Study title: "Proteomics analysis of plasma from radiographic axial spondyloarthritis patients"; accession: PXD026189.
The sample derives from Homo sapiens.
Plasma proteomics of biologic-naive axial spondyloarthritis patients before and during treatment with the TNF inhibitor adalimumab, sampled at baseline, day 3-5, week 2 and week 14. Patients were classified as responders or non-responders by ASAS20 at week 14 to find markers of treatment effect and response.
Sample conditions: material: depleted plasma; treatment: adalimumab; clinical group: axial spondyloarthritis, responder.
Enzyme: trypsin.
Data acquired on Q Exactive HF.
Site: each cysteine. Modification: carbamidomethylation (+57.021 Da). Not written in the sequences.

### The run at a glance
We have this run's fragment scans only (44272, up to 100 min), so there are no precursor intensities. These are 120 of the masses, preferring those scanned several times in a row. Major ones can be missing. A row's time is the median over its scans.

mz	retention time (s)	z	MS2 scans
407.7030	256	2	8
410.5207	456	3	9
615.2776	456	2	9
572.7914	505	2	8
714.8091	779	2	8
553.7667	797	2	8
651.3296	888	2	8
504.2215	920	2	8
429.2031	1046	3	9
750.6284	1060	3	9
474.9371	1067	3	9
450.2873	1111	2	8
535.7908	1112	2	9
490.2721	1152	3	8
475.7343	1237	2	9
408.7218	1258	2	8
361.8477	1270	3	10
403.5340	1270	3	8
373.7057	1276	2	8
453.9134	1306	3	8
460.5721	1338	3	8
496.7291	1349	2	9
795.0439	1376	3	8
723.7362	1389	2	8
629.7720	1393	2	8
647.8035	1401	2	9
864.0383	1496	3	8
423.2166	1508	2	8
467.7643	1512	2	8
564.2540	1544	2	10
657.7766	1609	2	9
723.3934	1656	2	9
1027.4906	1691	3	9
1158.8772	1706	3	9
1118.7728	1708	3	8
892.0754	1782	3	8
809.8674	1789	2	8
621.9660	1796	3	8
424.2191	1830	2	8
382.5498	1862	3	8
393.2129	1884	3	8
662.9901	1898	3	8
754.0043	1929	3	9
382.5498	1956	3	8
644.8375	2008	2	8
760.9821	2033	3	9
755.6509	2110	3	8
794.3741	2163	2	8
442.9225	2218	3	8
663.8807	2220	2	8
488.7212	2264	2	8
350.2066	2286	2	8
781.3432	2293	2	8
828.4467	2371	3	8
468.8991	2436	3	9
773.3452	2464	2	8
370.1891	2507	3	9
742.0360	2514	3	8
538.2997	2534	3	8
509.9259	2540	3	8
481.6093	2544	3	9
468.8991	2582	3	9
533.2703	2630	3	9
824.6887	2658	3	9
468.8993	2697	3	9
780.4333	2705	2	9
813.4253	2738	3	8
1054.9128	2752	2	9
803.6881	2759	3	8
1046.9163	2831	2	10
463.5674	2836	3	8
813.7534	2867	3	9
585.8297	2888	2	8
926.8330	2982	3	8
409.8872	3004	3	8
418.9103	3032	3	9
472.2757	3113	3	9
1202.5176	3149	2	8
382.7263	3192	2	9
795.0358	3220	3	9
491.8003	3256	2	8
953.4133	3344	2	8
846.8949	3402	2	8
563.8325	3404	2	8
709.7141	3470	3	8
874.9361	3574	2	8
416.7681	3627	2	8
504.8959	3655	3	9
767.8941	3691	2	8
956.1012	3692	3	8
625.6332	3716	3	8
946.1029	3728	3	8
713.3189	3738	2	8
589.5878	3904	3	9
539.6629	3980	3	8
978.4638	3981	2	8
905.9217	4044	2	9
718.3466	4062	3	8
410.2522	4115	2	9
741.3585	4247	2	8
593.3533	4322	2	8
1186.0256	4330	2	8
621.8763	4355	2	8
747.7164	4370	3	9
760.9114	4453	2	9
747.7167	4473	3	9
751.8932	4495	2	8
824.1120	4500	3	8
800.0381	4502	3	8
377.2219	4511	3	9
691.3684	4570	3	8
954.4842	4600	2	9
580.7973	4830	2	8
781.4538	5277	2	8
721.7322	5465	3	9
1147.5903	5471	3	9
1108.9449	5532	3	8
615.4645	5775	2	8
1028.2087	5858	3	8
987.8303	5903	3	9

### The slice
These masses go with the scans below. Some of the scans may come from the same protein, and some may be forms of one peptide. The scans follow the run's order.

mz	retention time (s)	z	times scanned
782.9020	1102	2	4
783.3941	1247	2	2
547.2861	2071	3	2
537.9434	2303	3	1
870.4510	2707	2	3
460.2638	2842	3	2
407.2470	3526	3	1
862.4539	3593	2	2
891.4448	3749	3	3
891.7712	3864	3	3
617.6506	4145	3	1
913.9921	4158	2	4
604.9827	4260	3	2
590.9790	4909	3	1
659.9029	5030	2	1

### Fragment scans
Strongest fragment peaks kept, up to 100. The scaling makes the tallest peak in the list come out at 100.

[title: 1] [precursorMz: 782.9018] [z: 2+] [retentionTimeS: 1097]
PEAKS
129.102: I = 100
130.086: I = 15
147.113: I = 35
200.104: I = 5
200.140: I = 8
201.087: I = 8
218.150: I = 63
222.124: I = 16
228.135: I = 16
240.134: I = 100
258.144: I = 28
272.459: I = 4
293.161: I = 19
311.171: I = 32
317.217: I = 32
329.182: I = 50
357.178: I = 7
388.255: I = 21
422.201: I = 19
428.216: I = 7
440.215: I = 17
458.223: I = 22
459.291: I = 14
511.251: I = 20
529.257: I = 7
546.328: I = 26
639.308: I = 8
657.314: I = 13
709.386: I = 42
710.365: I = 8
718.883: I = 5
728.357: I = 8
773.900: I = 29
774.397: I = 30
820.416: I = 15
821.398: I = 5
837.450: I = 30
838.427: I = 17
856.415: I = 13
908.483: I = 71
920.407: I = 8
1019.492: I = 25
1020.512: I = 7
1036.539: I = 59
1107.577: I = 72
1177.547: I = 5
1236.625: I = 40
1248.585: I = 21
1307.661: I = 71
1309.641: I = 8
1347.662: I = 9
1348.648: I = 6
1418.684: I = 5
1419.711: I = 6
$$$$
Best hit: EKAEAQAQYSAAVAK (99%)
From: Inter-alpha-trypsin inhibitor heavy chain H4 (ITIH4, Q14624)
Fragment matches:
b2-H2O: 240.134
y1-H2O: 129.102
y11: 1107.577
y9: 908.483
y13: 1307.661
y2: 218.150
y10: 1036.539
b3: 329.182
y7: 709.386
y12: 1236.625
y1: 147.113
b3-H2O: 311.171
y3: 317.217
precursor-NH3++: 774.397
y8: 837.450
precursor-H2O++: 773.900
b2: 258.144
y6: 546.328
b9: 1019.492
b4: 458.223
y4: 388.255
b12: 1248.585
b5-H2O: 511.251
b4-H2O: 440.215
y8-NH3: 820.416
y1-NH3: 130.086
y5: 459.291
b6: 657.314
b8: 856.415
b13: 1347.662
b6-H2O: 639.308
b7: 728.357
y2-H2O: 200.140
int(AE): 201.087
b5: 529.257
b11: 1177.547
int(AQ): 200.104
b14: 1418.684

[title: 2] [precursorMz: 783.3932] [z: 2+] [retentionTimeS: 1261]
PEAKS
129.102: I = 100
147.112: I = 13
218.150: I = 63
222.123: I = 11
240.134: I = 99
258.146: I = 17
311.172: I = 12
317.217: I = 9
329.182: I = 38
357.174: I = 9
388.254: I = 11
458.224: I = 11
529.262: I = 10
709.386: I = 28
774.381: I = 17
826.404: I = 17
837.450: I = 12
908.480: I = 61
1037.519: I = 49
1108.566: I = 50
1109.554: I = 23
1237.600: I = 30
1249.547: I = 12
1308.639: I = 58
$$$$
Against scan 1, this peptide measures about 0.98 Da heavier. The peaks in common include scan 1's b5, y1, y2, y3, y4, y7, y8 and y9. Moved by the same mass: scan 1's y10 to 1037.519, y11 to 1108.566, y12 to 1237.600, y13 to 1308.639.
Best hit: EKAEAQ[Deamidated]AQYSAAVAK (99%)
From: Inter-alpha-trypsin inhibitor heavy chain H4 (ITIH4, Q14624)
Fragment matches:
y1-H2O: 129.102
b2-H2O: 240.134
y2: 218.150
y9: 908.480
y13: 1308.639
y11: 1108.566
y10: 1037.519
b3: 329.182
y12: 1237.600
y7: 709.386
b2: 258.146
precursor-H2O++: 774.381
y1: 147.112
y8: 837.450
b3-H2O: 311.172
b4: 458.224
y4: 388.254
b5: 529.262
y3: 317.217

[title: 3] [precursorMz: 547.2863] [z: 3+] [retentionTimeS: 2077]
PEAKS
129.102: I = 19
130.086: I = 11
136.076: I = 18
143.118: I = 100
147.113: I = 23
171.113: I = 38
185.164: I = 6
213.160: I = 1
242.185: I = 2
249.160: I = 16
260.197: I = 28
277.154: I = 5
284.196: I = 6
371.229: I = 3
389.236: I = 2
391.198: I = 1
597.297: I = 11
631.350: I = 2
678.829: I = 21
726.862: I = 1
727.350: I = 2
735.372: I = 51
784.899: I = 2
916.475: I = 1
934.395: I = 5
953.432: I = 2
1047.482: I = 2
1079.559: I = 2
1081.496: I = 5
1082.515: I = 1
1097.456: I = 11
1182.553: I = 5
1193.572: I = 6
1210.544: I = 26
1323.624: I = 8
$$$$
Best hit: not identified

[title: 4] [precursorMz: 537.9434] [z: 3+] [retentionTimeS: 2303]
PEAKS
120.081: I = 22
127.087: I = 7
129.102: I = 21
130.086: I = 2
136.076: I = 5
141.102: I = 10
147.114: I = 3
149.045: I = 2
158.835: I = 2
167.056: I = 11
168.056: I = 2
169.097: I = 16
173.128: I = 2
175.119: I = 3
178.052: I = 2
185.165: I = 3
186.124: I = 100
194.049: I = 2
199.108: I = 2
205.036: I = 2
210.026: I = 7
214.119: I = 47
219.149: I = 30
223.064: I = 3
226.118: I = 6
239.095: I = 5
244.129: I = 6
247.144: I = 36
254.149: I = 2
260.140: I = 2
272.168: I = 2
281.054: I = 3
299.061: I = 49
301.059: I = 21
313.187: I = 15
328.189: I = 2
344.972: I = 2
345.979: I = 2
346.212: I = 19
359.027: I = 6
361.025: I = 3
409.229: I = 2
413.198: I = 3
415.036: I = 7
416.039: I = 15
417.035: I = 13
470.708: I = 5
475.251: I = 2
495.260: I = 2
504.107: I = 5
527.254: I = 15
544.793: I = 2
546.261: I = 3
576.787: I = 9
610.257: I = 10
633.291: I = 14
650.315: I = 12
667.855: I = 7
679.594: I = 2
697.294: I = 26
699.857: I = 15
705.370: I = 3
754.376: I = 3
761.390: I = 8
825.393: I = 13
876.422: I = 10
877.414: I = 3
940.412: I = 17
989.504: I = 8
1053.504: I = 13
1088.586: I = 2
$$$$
Best hit: NVVFVIDKSGSM[Oxidation]SGR (99%)
From: Inter-alpha-trypsin inhibitor heavy chain H4 (ITIH4, Q14624)
Fragment matches:
a2: 186.124
b2: 214.119
int(VF): 247.144
int(VF-CO): 219.149
y7: 697.294
imm F: 120.081
int(VVF): 346.212
y9: 940.412
y13++: 699.857
b3: 313.187
y10++: 527.254
y7-CH4SO: 633.291
y8: 825.393
y10: 1053.504
y12++: 650.315
y6: 610.257
y9-CH4SO: 876.422
y11++: 576.787
y10-CH4SO: 989.504
y8-CH4SO: 761.390
y13-CH4SO++: 667.855
int(DK): 244.129
y9++: 470.708
y8++: 413.198
y1: 175.119
y6-CH4SO: 546.261
int(VID): 328.189
y11-CH4SO++: 544.793

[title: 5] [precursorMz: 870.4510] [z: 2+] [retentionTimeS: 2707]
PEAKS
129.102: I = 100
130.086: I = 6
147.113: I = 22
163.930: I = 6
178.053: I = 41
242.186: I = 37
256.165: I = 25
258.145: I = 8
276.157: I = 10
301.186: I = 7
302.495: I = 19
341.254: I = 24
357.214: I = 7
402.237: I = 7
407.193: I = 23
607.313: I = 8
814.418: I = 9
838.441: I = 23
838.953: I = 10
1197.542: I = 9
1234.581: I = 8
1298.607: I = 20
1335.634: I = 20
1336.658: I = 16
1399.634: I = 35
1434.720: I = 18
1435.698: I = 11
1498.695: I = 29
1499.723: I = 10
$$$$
Best hit: IKVTTSQDM[Oxidation]LSIMEK (99%)
From: Plasma protease C1 inhibitor (SERPING1, P05155)
Fragment matches:
y1-H2O: 129.102
b2: 242.186
y12: 1399.634
y13: 1498.695
b3: 341.254
y3: 407.193
y1: 147.113
y11: 1298.607
y13-CH4SO: 1434.720
y2: 276.157
y10: 1197.542
y2-H2O: 258.145
y5: 607.313
y1-NH3: 130.086

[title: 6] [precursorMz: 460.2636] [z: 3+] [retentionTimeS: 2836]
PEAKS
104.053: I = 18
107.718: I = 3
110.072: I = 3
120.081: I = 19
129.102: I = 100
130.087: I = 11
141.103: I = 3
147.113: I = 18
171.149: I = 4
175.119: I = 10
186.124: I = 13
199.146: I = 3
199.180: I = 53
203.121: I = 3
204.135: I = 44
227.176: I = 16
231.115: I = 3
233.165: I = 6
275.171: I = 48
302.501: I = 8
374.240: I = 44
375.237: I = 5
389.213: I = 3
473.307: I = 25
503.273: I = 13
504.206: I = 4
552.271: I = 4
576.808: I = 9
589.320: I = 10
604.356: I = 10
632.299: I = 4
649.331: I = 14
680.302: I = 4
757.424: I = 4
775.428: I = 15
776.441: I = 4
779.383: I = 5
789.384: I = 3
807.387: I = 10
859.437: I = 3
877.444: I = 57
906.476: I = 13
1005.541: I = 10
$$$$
Best hit: LLFKGSEMVVAGK (99%)
From: Inter-alpha-trypsin inhibitor heavy chain H4 (ITIH4, Q14624)
Fragment matches:
y1-H2O: 129.102
y9: 877.444
a2: 199.180
y3: 275.171
b3: 374.240
y2: 204.135
y5: 473.307
imm F: 120.081
imm M: 104.053
y1: 147.113
b2: 227.176
b7: 775.428
b9++: 503.273
b8: 906.476
y2-H2O: 186.124
y1-NH3: 130.087
b9: 1005.541
y6: 604.356
y11++: 576.808
int(VV-CO): 171.149
b7-H2O: 757.424
int(MV): 231.115
int(VV): 199.146
y9-H2O: 859.437
int(MV-CO): 203.121

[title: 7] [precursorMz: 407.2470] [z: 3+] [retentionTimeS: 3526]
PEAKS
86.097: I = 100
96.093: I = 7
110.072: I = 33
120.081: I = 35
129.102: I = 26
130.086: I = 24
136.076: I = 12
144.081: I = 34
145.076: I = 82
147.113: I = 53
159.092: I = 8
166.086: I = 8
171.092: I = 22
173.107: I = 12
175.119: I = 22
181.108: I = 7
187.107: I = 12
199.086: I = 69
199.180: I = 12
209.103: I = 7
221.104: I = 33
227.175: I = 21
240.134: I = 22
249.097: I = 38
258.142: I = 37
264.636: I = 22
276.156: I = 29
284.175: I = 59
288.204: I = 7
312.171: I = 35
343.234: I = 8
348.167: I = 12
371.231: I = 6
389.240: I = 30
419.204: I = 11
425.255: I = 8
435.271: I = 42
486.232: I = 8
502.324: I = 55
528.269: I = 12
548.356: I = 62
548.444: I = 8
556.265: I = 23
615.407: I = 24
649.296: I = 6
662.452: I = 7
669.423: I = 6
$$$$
Best hit: LKEFSILLQ[Deamidated]K (99%)
From: Dystonin (DST, Q03001)
Fragment matches:
imm L/I: 86.097
y4: 502.324
y1: 147.113
imm F: 120.081
y3: 389.240
y2: 276.156
y1-H2O: 129.102
y1-NH3: 130.086
y5: 615.407
a3: 343.234
y7++: 425.255
b3: 371.231

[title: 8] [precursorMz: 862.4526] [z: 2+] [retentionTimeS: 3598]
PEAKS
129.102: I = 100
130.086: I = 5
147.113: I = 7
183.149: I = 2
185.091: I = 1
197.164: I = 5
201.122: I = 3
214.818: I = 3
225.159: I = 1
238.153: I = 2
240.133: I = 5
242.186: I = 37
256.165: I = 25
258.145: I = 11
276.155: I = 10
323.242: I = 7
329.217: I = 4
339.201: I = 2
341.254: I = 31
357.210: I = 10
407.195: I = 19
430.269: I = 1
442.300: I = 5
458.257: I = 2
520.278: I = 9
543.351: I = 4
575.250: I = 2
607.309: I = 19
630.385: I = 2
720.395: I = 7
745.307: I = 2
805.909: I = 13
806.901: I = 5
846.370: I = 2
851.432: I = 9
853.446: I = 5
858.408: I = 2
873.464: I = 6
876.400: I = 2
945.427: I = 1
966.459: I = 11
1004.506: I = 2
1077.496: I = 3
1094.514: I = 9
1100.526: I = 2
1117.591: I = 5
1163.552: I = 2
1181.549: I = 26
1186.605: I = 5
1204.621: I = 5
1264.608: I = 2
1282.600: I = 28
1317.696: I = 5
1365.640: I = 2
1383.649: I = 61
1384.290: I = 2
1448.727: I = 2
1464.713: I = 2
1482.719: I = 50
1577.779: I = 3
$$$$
Relative to scan 5, this peptide measures about 16.00 Da lighter. The peaks in common include that scan's b2, b3, y1, y2, y3 and y5. Shifted by that mass: scan 5's y10 to 1181.549, y11 to 1282.600, y12 to 1383.649, y13 to 1482.719.
Best hit: IKVTTSQDMLSIMEK (99%)
From: Plasma protease C1 inhibitor (SERPING1, P05155)
Fragment matches:
y1-H2O: 129.102
y12: 1383.649
y13: 1482.719
b2: 242.186
b3: 341.254
y11: 1282.600
y10: 1181.549
y5: 607.309
y3: 407.195
y14++: 805.909
y8: 966.459
y2-H2O: 258.145
y2: 276.155
y7: 851.432
y9: 1094.514
y4: 520.278
y6: 720.395
b3-H2O: 323.242
y1: 147.113
b8: 873.464
b11: 1204.621
b10: 1117.591
y1-NH3: 130.086
precursor-H2O++: 853.446
b11-H2O: 1186.605
b4: 442.300
b12: 1317.696
b5: 543.351
int(KVT): 329.217
int(VT): 201.122
b14: 1577.779
y9-NH3: 1077.496
y13-H2O: 1464.713
y12-H2O: 1365.640
b13: 1448.727
b6: 630.385
b9: 1004.506
y10-H2O: 1163.552
b2-NH3: 225.159

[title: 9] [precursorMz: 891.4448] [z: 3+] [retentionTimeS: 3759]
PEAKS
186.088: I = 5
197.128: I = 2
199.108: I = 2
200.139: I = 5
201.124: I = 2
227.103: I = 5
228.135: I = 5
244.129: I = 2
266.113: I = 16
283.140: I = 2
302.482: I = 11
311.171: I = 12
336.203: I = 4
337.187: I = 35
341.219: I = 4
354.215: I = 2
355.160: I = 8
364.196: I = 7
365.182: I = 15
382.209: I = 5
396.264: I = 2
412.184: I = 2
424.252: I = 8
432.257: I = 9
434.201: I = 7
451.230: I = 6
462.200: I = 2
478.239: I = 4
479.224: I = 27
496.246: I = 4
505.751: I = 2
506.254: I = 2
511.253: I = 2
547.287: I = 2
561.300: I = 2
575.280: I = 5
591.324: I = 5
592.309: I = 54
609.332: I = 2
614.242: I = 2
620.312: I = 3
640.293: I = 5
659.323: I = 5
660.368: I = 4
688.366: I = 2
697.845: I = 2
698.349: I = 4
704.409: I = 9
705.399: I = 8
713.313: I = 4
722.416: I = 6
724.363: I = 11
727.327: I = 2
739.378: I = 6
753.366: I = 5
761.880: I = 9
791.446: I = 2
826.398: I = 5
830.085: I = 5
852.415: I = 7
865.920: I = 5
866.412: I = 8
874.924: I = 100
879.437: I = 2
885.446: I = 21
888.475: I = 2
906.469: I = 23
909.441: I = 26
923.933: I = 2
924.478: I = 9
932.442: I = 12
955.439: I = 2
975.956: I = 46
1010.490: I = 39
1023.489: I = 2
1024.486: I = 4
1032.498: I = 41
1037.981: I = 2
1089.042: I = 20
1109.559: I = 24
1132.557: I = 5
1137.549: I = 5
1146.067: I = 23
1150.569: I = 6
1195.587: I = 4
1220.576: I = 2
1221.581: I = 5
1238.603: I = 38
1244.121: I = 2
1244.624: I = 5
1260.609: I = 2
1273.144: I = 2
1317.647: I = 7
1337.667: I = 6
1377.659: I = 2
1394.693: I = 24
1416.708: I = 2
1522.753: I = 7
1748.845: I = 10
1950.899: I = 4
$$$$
Best hit: QGPVNLLSDPEQGVEVTGQYEREK (99%)
From: Inter-alpha-trypsin inhibitor heavy chain H4 (ITIH4, Q14624)
Fragment matches:
y15++: 874.924
b6-NH3: 592.309
y17++: 975.956
y18++: 1032.498
y8: 1010.490
y10: 1238.603
b5-NH3: 479.224
y7: 909.441
y12: 1394.693
y9: 1109.559
y20++: 1146.067
b9-H2O: 906.469
precursor-H2O+++: 885.446
y19++: 1089.042
b3-NH3: 266.113
b4-NH3: 365.182
int(PVN): 311.171
y16++: 932.442
y5: 724.363
y15: 1748.845
b9: 924.478
y3: 432.257
b7-H2O: 704.409
y13++: 761.880
int(PEQ): 355.160
b7-NH3: 705.399
y15-NH3++: 866.412
y13: 1522.753
b13-H2O: 1317.647
b4-H2O: 364.196
y6: 852.415
b11: 1150.569
b7: 722.416
y11: 1337.667
y13-NH3++: 753.366
y22++ isotope: 1244.624
b6-H2O: 591.324
b2: 186.088
int(PE): 227.103
y20-NH3++: 1137.549
b11-H2O: 1132.557
b4: 382.209
int(NL-CO): 200.139
int(NL): 228.135
int(PEQGVE): 640.293
y14++: 826.398
y15-H2O++: 865.920
y10-NH3: 1221.581
y21++: 1195.587
int(NLL): 341.219
b5: 496.246
b5-H2O: 478.239
y17: 1950.899
int(PEQGV): 511.253
int(PEQG): 412.184
b12-H2O: 1260.609
a4: 354.215
y18-H2O++: 1023.489
b8-H2O: 791.446
y12++: 697.845
y22++: 1244.121
y4: 561.300
b3: 283.140
y12-NH3: 1377.659
b6: 609.332
int(LS): 201.124
y8++ isotope: 506.254
y8++: 505.751
y16-NH3++: 923.933
int(PE-CO): 199.108
b14-H2O: 1416.708
int(PV): 197.128

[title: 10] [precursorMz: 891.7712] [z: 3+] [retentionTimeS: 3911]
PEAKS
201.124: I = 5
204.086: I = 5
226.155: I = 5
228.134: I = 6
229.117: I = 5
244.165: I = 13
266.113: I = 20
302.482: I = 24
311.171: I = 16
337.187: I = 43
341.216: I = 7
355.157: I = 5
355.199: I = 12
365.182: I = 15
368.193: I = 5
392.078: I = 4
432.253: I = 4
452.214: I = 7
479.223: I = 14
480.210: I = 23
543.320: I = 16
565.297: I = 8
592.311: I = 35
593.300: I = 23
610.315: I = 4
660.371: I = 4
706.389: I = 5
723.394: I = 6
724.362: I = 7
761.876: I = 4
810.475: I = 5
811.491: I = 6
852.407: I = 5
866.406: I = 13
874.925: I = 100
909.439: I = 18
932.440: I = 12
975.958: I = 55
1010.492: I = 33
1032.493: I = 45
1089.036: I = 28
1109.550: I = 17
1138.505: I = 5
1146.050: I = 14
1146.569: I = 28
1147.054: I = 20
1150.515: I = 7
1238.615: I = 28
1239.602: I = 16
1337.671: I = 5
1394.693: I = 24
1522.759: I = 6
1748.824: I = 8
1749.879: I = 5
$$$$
Relative to scan 9, this peptide measures about 0.98 Da heavier. Shared peaks include that scan's y13++, y15, y15++, y16++, y17++, y18++, y19++ and y20++. Moved by the same mass: that scan's b6 to 610.315, b7 to 723.394.
Best hit: Q[Deamidated]GPVNLLSDPEQGVEVTGQYEREK (90%); alternatively QGPVN[Deamidated]LLSDPEQGVEVTGQYEREK (5%)
From: Inter-alpha-trypsin inhibitor heavy chain H4 (ITIH4, Q14624)
Fragment matches for the first candidate:
y15++: 874.925
y17++: 975.958
y18++: 1032.493
b6-H2O: 592.311
y8: 1010.492
y19++: 1089.036
y10: 1238.615
y12: 1394.693
b5-NH3: 480.210
b6-NH3: 593.300
b3-H2O: 266.113
y7: 909.439
y9: 1109.550
int(PVN): 311.171
b4-H2O: 365.182
y20++: 1146.050
b5-H2O: 479.223
y15-NH3++: 866.406
y16++: 932.440
y15: 1748.824
y5: 724.362
int(NLL): 341.216
int(NL): 228.134
y13: 1522.759
b7: 723.394
int(LS): 201.124
y6: 852.407
int(VE): 229.117
y11: 1337.671
b7-NH3: 706.389
int(GPVN): 368.193
b6: 610.315
y13++: 761.876
y3: 432.253

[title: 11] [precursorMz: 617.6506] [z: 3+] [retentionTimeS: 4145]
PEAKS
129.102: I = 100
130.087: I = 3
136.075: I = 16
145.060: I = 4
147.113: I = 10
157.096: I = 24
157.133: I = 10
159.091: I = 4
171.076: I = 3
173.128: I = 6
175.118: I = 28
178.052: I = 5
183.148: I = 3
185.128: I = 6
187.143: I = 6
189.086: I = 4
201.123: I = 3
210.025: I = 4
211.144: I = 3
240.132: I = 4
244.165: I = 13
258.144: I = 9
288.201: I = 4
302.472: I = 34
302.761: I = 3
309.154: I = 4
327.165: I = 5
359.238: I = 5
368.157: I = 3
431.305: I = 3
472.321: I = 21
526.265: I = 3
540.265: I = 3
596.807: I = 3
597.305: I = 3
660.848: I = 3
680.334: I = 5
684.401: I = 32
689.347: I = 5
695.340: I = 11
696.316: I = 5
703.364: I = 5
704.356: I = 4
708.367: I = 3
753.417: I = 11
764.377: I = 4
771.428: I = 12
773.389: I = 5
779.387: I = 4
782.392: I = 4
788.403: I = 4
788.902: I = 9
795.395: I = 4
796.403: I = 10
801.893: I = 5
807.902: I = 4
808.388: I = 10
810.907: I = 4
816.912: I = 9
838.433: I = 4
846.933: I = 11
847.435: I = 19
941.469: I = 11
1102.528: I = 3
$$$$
Best hit: GVTSVSQIFHSPDLAIR with an aluminium ion in place of three protons (+23.958 Da) (unlocalised) (90%)
From: Plasma protease C1 inhibitor (SERPING1, P05155)
Fragment matches:
a2: 129.102
y1: 175.118
b2: 157.096
y4: 472.321
y12-H2O++: 695.340
int(LA-CO): 157.133
y14-NH3++: 788.902
b3: 258.144
int(LA): 185.128
int(VT-CO): 173.128
y3: 359.238
b4-H2O: 327.165
y12++: 704.356
int(TS): 189.086
y14-H2O++: 788.403
y7: 795.395
b3-H2O: 240.132
y2: 288.201
y9++: 540.265
y10++ isotope: 597.305
y11++: 660.848
y10++: 596.807
y6: 708.367
int(TS-H2O): 171.076
int(VT): 201.123

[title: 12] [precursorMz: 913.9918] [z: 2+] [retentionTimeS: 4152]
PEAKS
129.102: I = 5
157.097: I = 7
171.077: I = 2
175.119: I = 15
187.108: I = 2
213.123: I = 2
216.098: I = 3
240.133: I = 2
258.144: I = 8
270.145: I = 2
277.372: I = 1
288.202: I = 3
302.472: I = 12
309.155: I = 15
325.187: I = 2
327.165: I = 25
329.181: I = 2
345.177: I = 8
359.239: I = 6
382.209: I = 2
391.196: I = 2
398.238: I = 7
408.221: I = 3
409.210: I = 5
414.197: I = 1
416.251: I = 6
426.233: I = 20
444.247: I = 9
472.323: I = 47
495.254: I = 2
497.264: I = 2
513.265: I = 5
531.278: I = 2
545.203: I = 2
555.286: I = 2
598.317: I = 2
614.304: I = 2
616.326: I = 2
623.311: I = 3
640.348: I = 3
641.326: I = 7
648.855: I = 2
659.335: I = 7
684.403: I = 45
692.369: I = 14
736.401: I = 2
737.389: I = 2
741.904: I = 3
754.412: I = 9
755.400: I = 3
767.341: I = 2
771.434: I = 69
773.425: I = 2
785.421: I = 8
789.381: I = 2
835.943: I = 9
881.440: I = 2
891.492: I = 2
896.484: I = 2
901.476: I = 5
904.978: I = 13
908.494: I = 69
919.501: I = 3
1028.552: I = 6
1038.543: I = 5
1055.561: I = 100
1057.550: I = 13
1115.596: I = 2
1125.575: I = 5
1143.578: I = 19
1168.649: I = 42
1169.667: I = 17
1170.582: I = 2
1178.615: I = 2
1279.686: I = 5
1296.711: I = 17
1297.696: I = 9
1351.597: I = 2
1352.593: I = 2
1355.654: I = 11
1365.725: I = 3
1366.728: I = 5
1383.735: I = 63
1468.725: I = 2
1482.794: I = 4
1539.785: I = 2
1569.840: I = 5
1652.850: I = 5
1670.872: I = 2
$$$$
Compared with scan 11, this peptide measures about 23.96 Da lighter. Recurring here: that scan's b2, b3, y1, y2, y3 and y4. Moved by the same mass, divided by the ion's charge: that scan's y6 to 684.403, y7 to 771.434, y11++ to 648.855, y12++ to 692.369.
Best hit: GVTSVSQIFHSPDLAIR (99%)
From: Plasma protease C1 inhibitor (SERPING1, P05155)
Fragment matches:
y9: 1055.561
y7: 771.434
y8: 908.494
y12: 1383.735
y4: 472.323
y6: 684.403
y10: 1168.649
b4-H2O: 327.165
b5-H2O: 426.233
b11: 1143.578
y11: 1296.711
y1: 175.119
y12++: 692.369
precursor-H2O++: 904.978
b13: 1355.654
b8-H2O: 754.412
b5: 444.247
y15++: 835.943
y14++: 785.421
b3: 258.144
b4: 345.177
b2: 157.097
b7-H2O: 641.326
b7: 659.335
y3: 359.239
a5: 416.251
a2: 129.102
y11-NH3: 1279.686
b9-H2O: 901.476
b16: 1652.850
b6-H2O: 513.265
b10-H2O: 1038.543
y14: 1569.840
b11-H2O: 1125.575
y13: 1482.794
int(SQ): 216.098
y2: 288.202
y13++: 741.904
y11-NH3++: 640.348
y12-H2O: 1365.725
b8-NH3: 755.400
b6: 531.278
b14: 1468.725
b3-H2O: 240.133
int(SQI): 329.181
y15: 1670.872
y11++: 648.855
b15: 1539.785
int(SV): 187.108

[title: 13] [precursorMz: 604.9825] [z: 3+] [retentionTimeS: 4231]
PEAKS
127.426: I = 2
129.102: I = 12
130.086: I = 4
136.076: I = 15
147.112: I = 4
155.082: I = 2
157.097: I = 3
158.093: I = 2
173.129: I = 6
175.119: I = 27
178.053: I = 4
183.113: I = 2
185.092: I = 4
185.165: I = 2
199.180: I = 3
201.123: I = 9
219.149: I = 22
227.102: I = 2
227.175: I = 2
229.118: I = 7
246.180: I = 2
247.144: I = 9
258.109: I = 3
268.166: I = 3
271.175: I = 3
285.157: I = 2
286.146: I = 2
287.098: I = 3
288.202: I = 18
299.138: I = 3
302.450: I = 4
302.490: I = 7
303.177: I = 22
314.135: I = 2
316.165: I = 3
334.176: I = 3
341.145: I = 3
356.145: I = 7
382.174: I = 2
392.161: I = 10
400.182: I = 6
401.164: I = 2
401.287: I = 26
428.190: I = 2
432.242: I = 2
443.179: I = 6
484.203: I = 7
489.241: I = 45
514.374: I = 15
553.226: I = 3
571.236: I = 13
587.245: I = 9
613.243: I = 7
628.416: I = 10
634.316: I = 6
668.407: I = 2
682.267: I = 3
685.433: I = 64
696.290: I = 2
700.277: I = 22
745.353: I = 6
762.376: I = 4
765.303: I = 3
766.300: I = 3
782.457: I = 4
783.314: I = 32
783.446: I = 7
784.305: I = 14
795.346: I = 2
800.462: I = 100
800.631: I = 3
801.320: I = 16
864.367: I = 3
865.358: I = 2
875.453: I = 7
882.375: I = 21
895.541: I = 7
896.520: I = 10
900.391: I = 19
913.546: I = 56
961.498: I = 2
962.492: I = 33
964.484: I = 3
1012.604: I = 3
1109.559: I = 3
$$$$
Best hit: SPEQ[Deamidated]QETVLDGNLIIR (90%); alternatively SPEQQ[Deamidated]ETVLDGNLIIR (5%)
From: Inter-alpha-trypsin inhibitor heavy chain H4 (ITIH4, Q14624)
Fragment matches for the first candidate:
y7: 800.462
y6: 685.433
y8: 913.546
b7-H2O: 783.314
y1: 175.119
y3: 401.287
b6: 700.277
b8-H2O: 882.375
b8: 900.391
y2: 288.202
b7: 801.320
y4: 514.374
b7-NH3: 784.305
b5: 571.236
y8-NH3: 896.520
y5: 628.416
int(TV): 201.123
int(LD): 229.118
int(PEQ[Deamidated]): 356.145
y8-H2O: 895.541
int(PEQ[Deamidated]QE): 613.243
y7-NH3: 783.446
int(PEQ[Deamidated]Q): 484.203
int(LDGN): 400.182
b4: 443.179
int(TV-CO): 173.129
b2: 185.092
y7-H2O: 782.457
y9: 1012.604
b6-H2O: 682.267
a2: 157.097
int(DGN): 287.098
y2-NH3: 271.175
b5-H2O: 553.226
int(LI-CO): 199.180
int(Q[Deamidated]Q): 258.109
b3: 314.135
y6-NH3: 668.407
int(TV-H2O): 183.113
int(PE): 227.102
y1-NH3: 158.093
int(LI): 227.175
int(GNL): 285.157

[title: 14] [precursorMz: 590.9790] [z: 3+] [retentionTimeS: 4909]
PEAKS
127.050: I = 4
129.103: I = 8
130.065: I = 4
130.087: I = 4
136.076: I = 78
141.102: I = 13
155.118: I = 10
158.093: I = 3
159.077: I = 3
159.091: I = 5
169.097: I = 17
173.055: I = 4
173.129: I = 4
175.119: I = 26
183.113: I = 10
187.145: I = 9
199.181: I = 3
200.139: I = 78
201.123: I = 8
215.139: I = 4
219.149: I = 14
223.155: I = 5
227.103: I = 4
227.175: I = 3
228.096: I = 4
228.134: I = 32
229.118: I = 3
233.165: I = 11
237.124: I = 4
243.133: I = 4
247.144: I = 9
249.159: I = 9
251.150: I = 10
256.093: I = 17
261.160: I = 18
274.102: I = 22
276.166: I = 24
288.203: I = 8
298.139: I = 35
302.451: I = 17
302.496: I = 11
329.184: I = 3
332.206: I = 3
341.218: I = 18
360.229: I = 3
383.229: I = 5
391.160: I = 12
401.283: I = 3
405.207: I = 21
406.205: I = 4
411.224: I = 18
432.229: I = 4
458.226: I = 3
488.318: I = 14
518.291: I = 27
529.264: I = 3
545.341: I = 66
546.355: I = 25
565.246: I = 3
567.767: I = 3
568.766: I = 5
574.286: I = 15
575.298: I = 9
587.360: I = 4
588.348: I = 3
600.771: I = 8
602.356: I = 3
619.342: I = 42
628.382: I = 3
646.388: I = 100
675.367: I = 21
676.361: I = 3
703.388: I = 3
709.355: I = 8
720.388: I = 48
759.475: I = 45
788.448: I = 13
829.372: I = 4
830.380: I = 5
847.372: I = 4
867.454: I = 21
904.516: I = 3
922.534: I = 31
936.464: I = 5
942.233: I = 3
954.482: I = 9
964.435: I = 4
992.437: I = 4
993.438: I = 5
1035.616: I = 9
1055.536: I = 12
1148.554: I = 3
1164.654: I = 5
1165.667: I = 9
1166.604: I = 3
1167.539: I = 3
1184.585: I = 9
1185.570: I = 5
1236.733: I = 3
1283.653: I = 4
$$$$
Best hit: NIIFVETSFTTLETR (99%)
From: Carboxypeptidase N subunit 2 (CPN2, P22792)
Fragment matches:
a2: 200.139
y6: 720.388
y5: 619.342
b2: 228.134
y4: 518.291
y1: 175.119
y2: 276.166
y3: 405.207
y7: 867.454
b3: 341.218
y9: 1055.536
y8: 954.482
y10: 1184.585
y11: 1283.653
b5: 587.360
y10-NH3: 1167.539
int(IFV): 360.229
y1-NH3: 158.093

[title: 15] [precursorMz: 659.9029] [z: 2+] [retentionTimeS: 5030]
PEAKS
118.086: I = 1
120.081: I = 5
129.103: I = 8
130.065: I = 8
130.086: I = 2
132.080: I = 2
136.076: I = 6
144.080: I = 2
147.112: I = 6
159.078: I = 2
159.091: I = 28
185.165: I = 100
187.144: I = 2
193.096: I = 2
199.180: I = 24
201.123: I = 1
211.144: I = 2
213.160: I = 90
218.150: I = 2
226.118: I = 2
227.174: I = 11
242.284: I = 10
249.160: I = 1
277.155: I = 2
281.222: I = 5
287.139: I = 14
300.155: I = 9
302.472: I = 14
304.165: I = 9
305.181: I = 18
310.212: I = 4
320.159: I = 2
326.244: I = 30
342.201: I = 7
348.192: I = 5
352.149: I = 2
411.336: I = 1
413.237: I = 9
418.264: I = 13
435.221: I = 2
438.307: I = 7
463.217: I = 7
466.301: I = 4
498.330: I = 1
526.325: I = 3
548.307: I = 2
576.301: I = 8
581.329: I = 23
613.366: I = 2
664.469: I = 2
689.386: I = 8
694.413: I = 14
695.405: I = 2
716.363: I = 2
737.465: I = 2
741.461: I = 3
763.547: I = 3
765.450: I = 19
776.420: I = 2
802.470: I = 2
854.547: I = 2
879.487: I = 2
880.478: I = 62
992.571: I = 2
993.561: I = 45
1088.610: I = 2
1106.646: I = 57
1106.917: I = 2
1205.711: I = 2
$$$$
Best hit: LVLLN[Deamidated]AIYLSAK (99%)
From: Plasma protease C1 inhibitor (SERPING1, P05155)
Fragment matches:
a2: 185.165
b2: 213.160
y8: 880.478
y10: 1106.646
y9: 993.561
b3: 326.244
int(LL-CO): 199.180
y5: 581.329
y7: 765.450
y3: 305.181
y6: 694.413
y4: 418.264
int(LL): 227.174
int(LN[Deamidated]A): 300.155
int(LLN[Deamidated]A): 413.237
y1-H2O: 129.103
int(N[Deamidated]AIY): 463.217
int(LLN[Deamidated]): 342.201
y1: 147.112
imm Y: 136.076
int(AIY): 348.192
y11: 1205.711
int(SA): 159.078
y2: 218.150
int(IY): 277.155
int(YLSA): 435.221
y1-NH3: 130.086
int(IY-CO): 249.160
y2-NH3: 201.123

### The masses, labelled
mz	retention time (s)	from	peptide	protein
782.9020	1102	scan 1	EKAEAQAQYSAAVAK	ITIH4
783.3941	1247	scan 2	EKAEAQ[Deamidated]AQYSAAVAK	ITIH4
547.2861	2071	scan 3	unknown	-
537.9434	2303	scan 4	NVVFVIDKSGSM[Oxidation]SGR	ITIH4
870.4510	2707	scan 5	IKVTTSQDM[Oxidation]LSIMEK	SERPING1
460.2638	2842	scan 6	LLFKGSEMVVAGK	ITIH4
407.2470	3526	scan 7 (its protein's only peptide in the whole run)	LKEFSILLQ[Deamidated]K	DST (rests on one peptide)
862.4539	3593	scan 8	IKVTTSQDMLSIMEK	SERPING1
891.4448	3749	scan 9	QGPVNLLSDPEQGVEVTGQYEREK	ITIH4
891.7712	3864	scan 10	Q[Deamidated]GPVNLLSDPEQGVEVTGQYEREK (site uncertain)	ITIH4
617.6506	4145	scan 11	GVTSVSQIFHSPDLAIR plus an aluminium ion in place of three protons (+23.958 Da), site not determined	SERPING1
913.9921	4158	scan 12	GVTSVSQIFHSPDLAIR	SERPING1
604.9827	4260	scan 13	SPEQ[Deamidated]QETVLDGNLIIR (site uncertain)	ITIH4
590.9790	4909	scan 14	NIIFVETSFTTLETR	CPN2
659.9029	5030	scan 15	LVLLN[Deamidated]AIYLSAK	SERPING1

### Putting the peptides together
- Scans 1, 2, 4, 6, 9, 10 and 13: 5 peptides of Inter-alpha-trypsin inhibitor heavy chain H4 (ITIH4, Q14624). These scans cover residues 97-111, 225-240, 274-288, 484-496 and 754-777 of its 930 residues.
- Scans 5, 8, 11, 12 and 15: 3 peptides of Plasma protease C1 inhibitor (SERPING1, P05155). These scans cover residues 217-233, 287-298 and 401-415 of its 500 residues.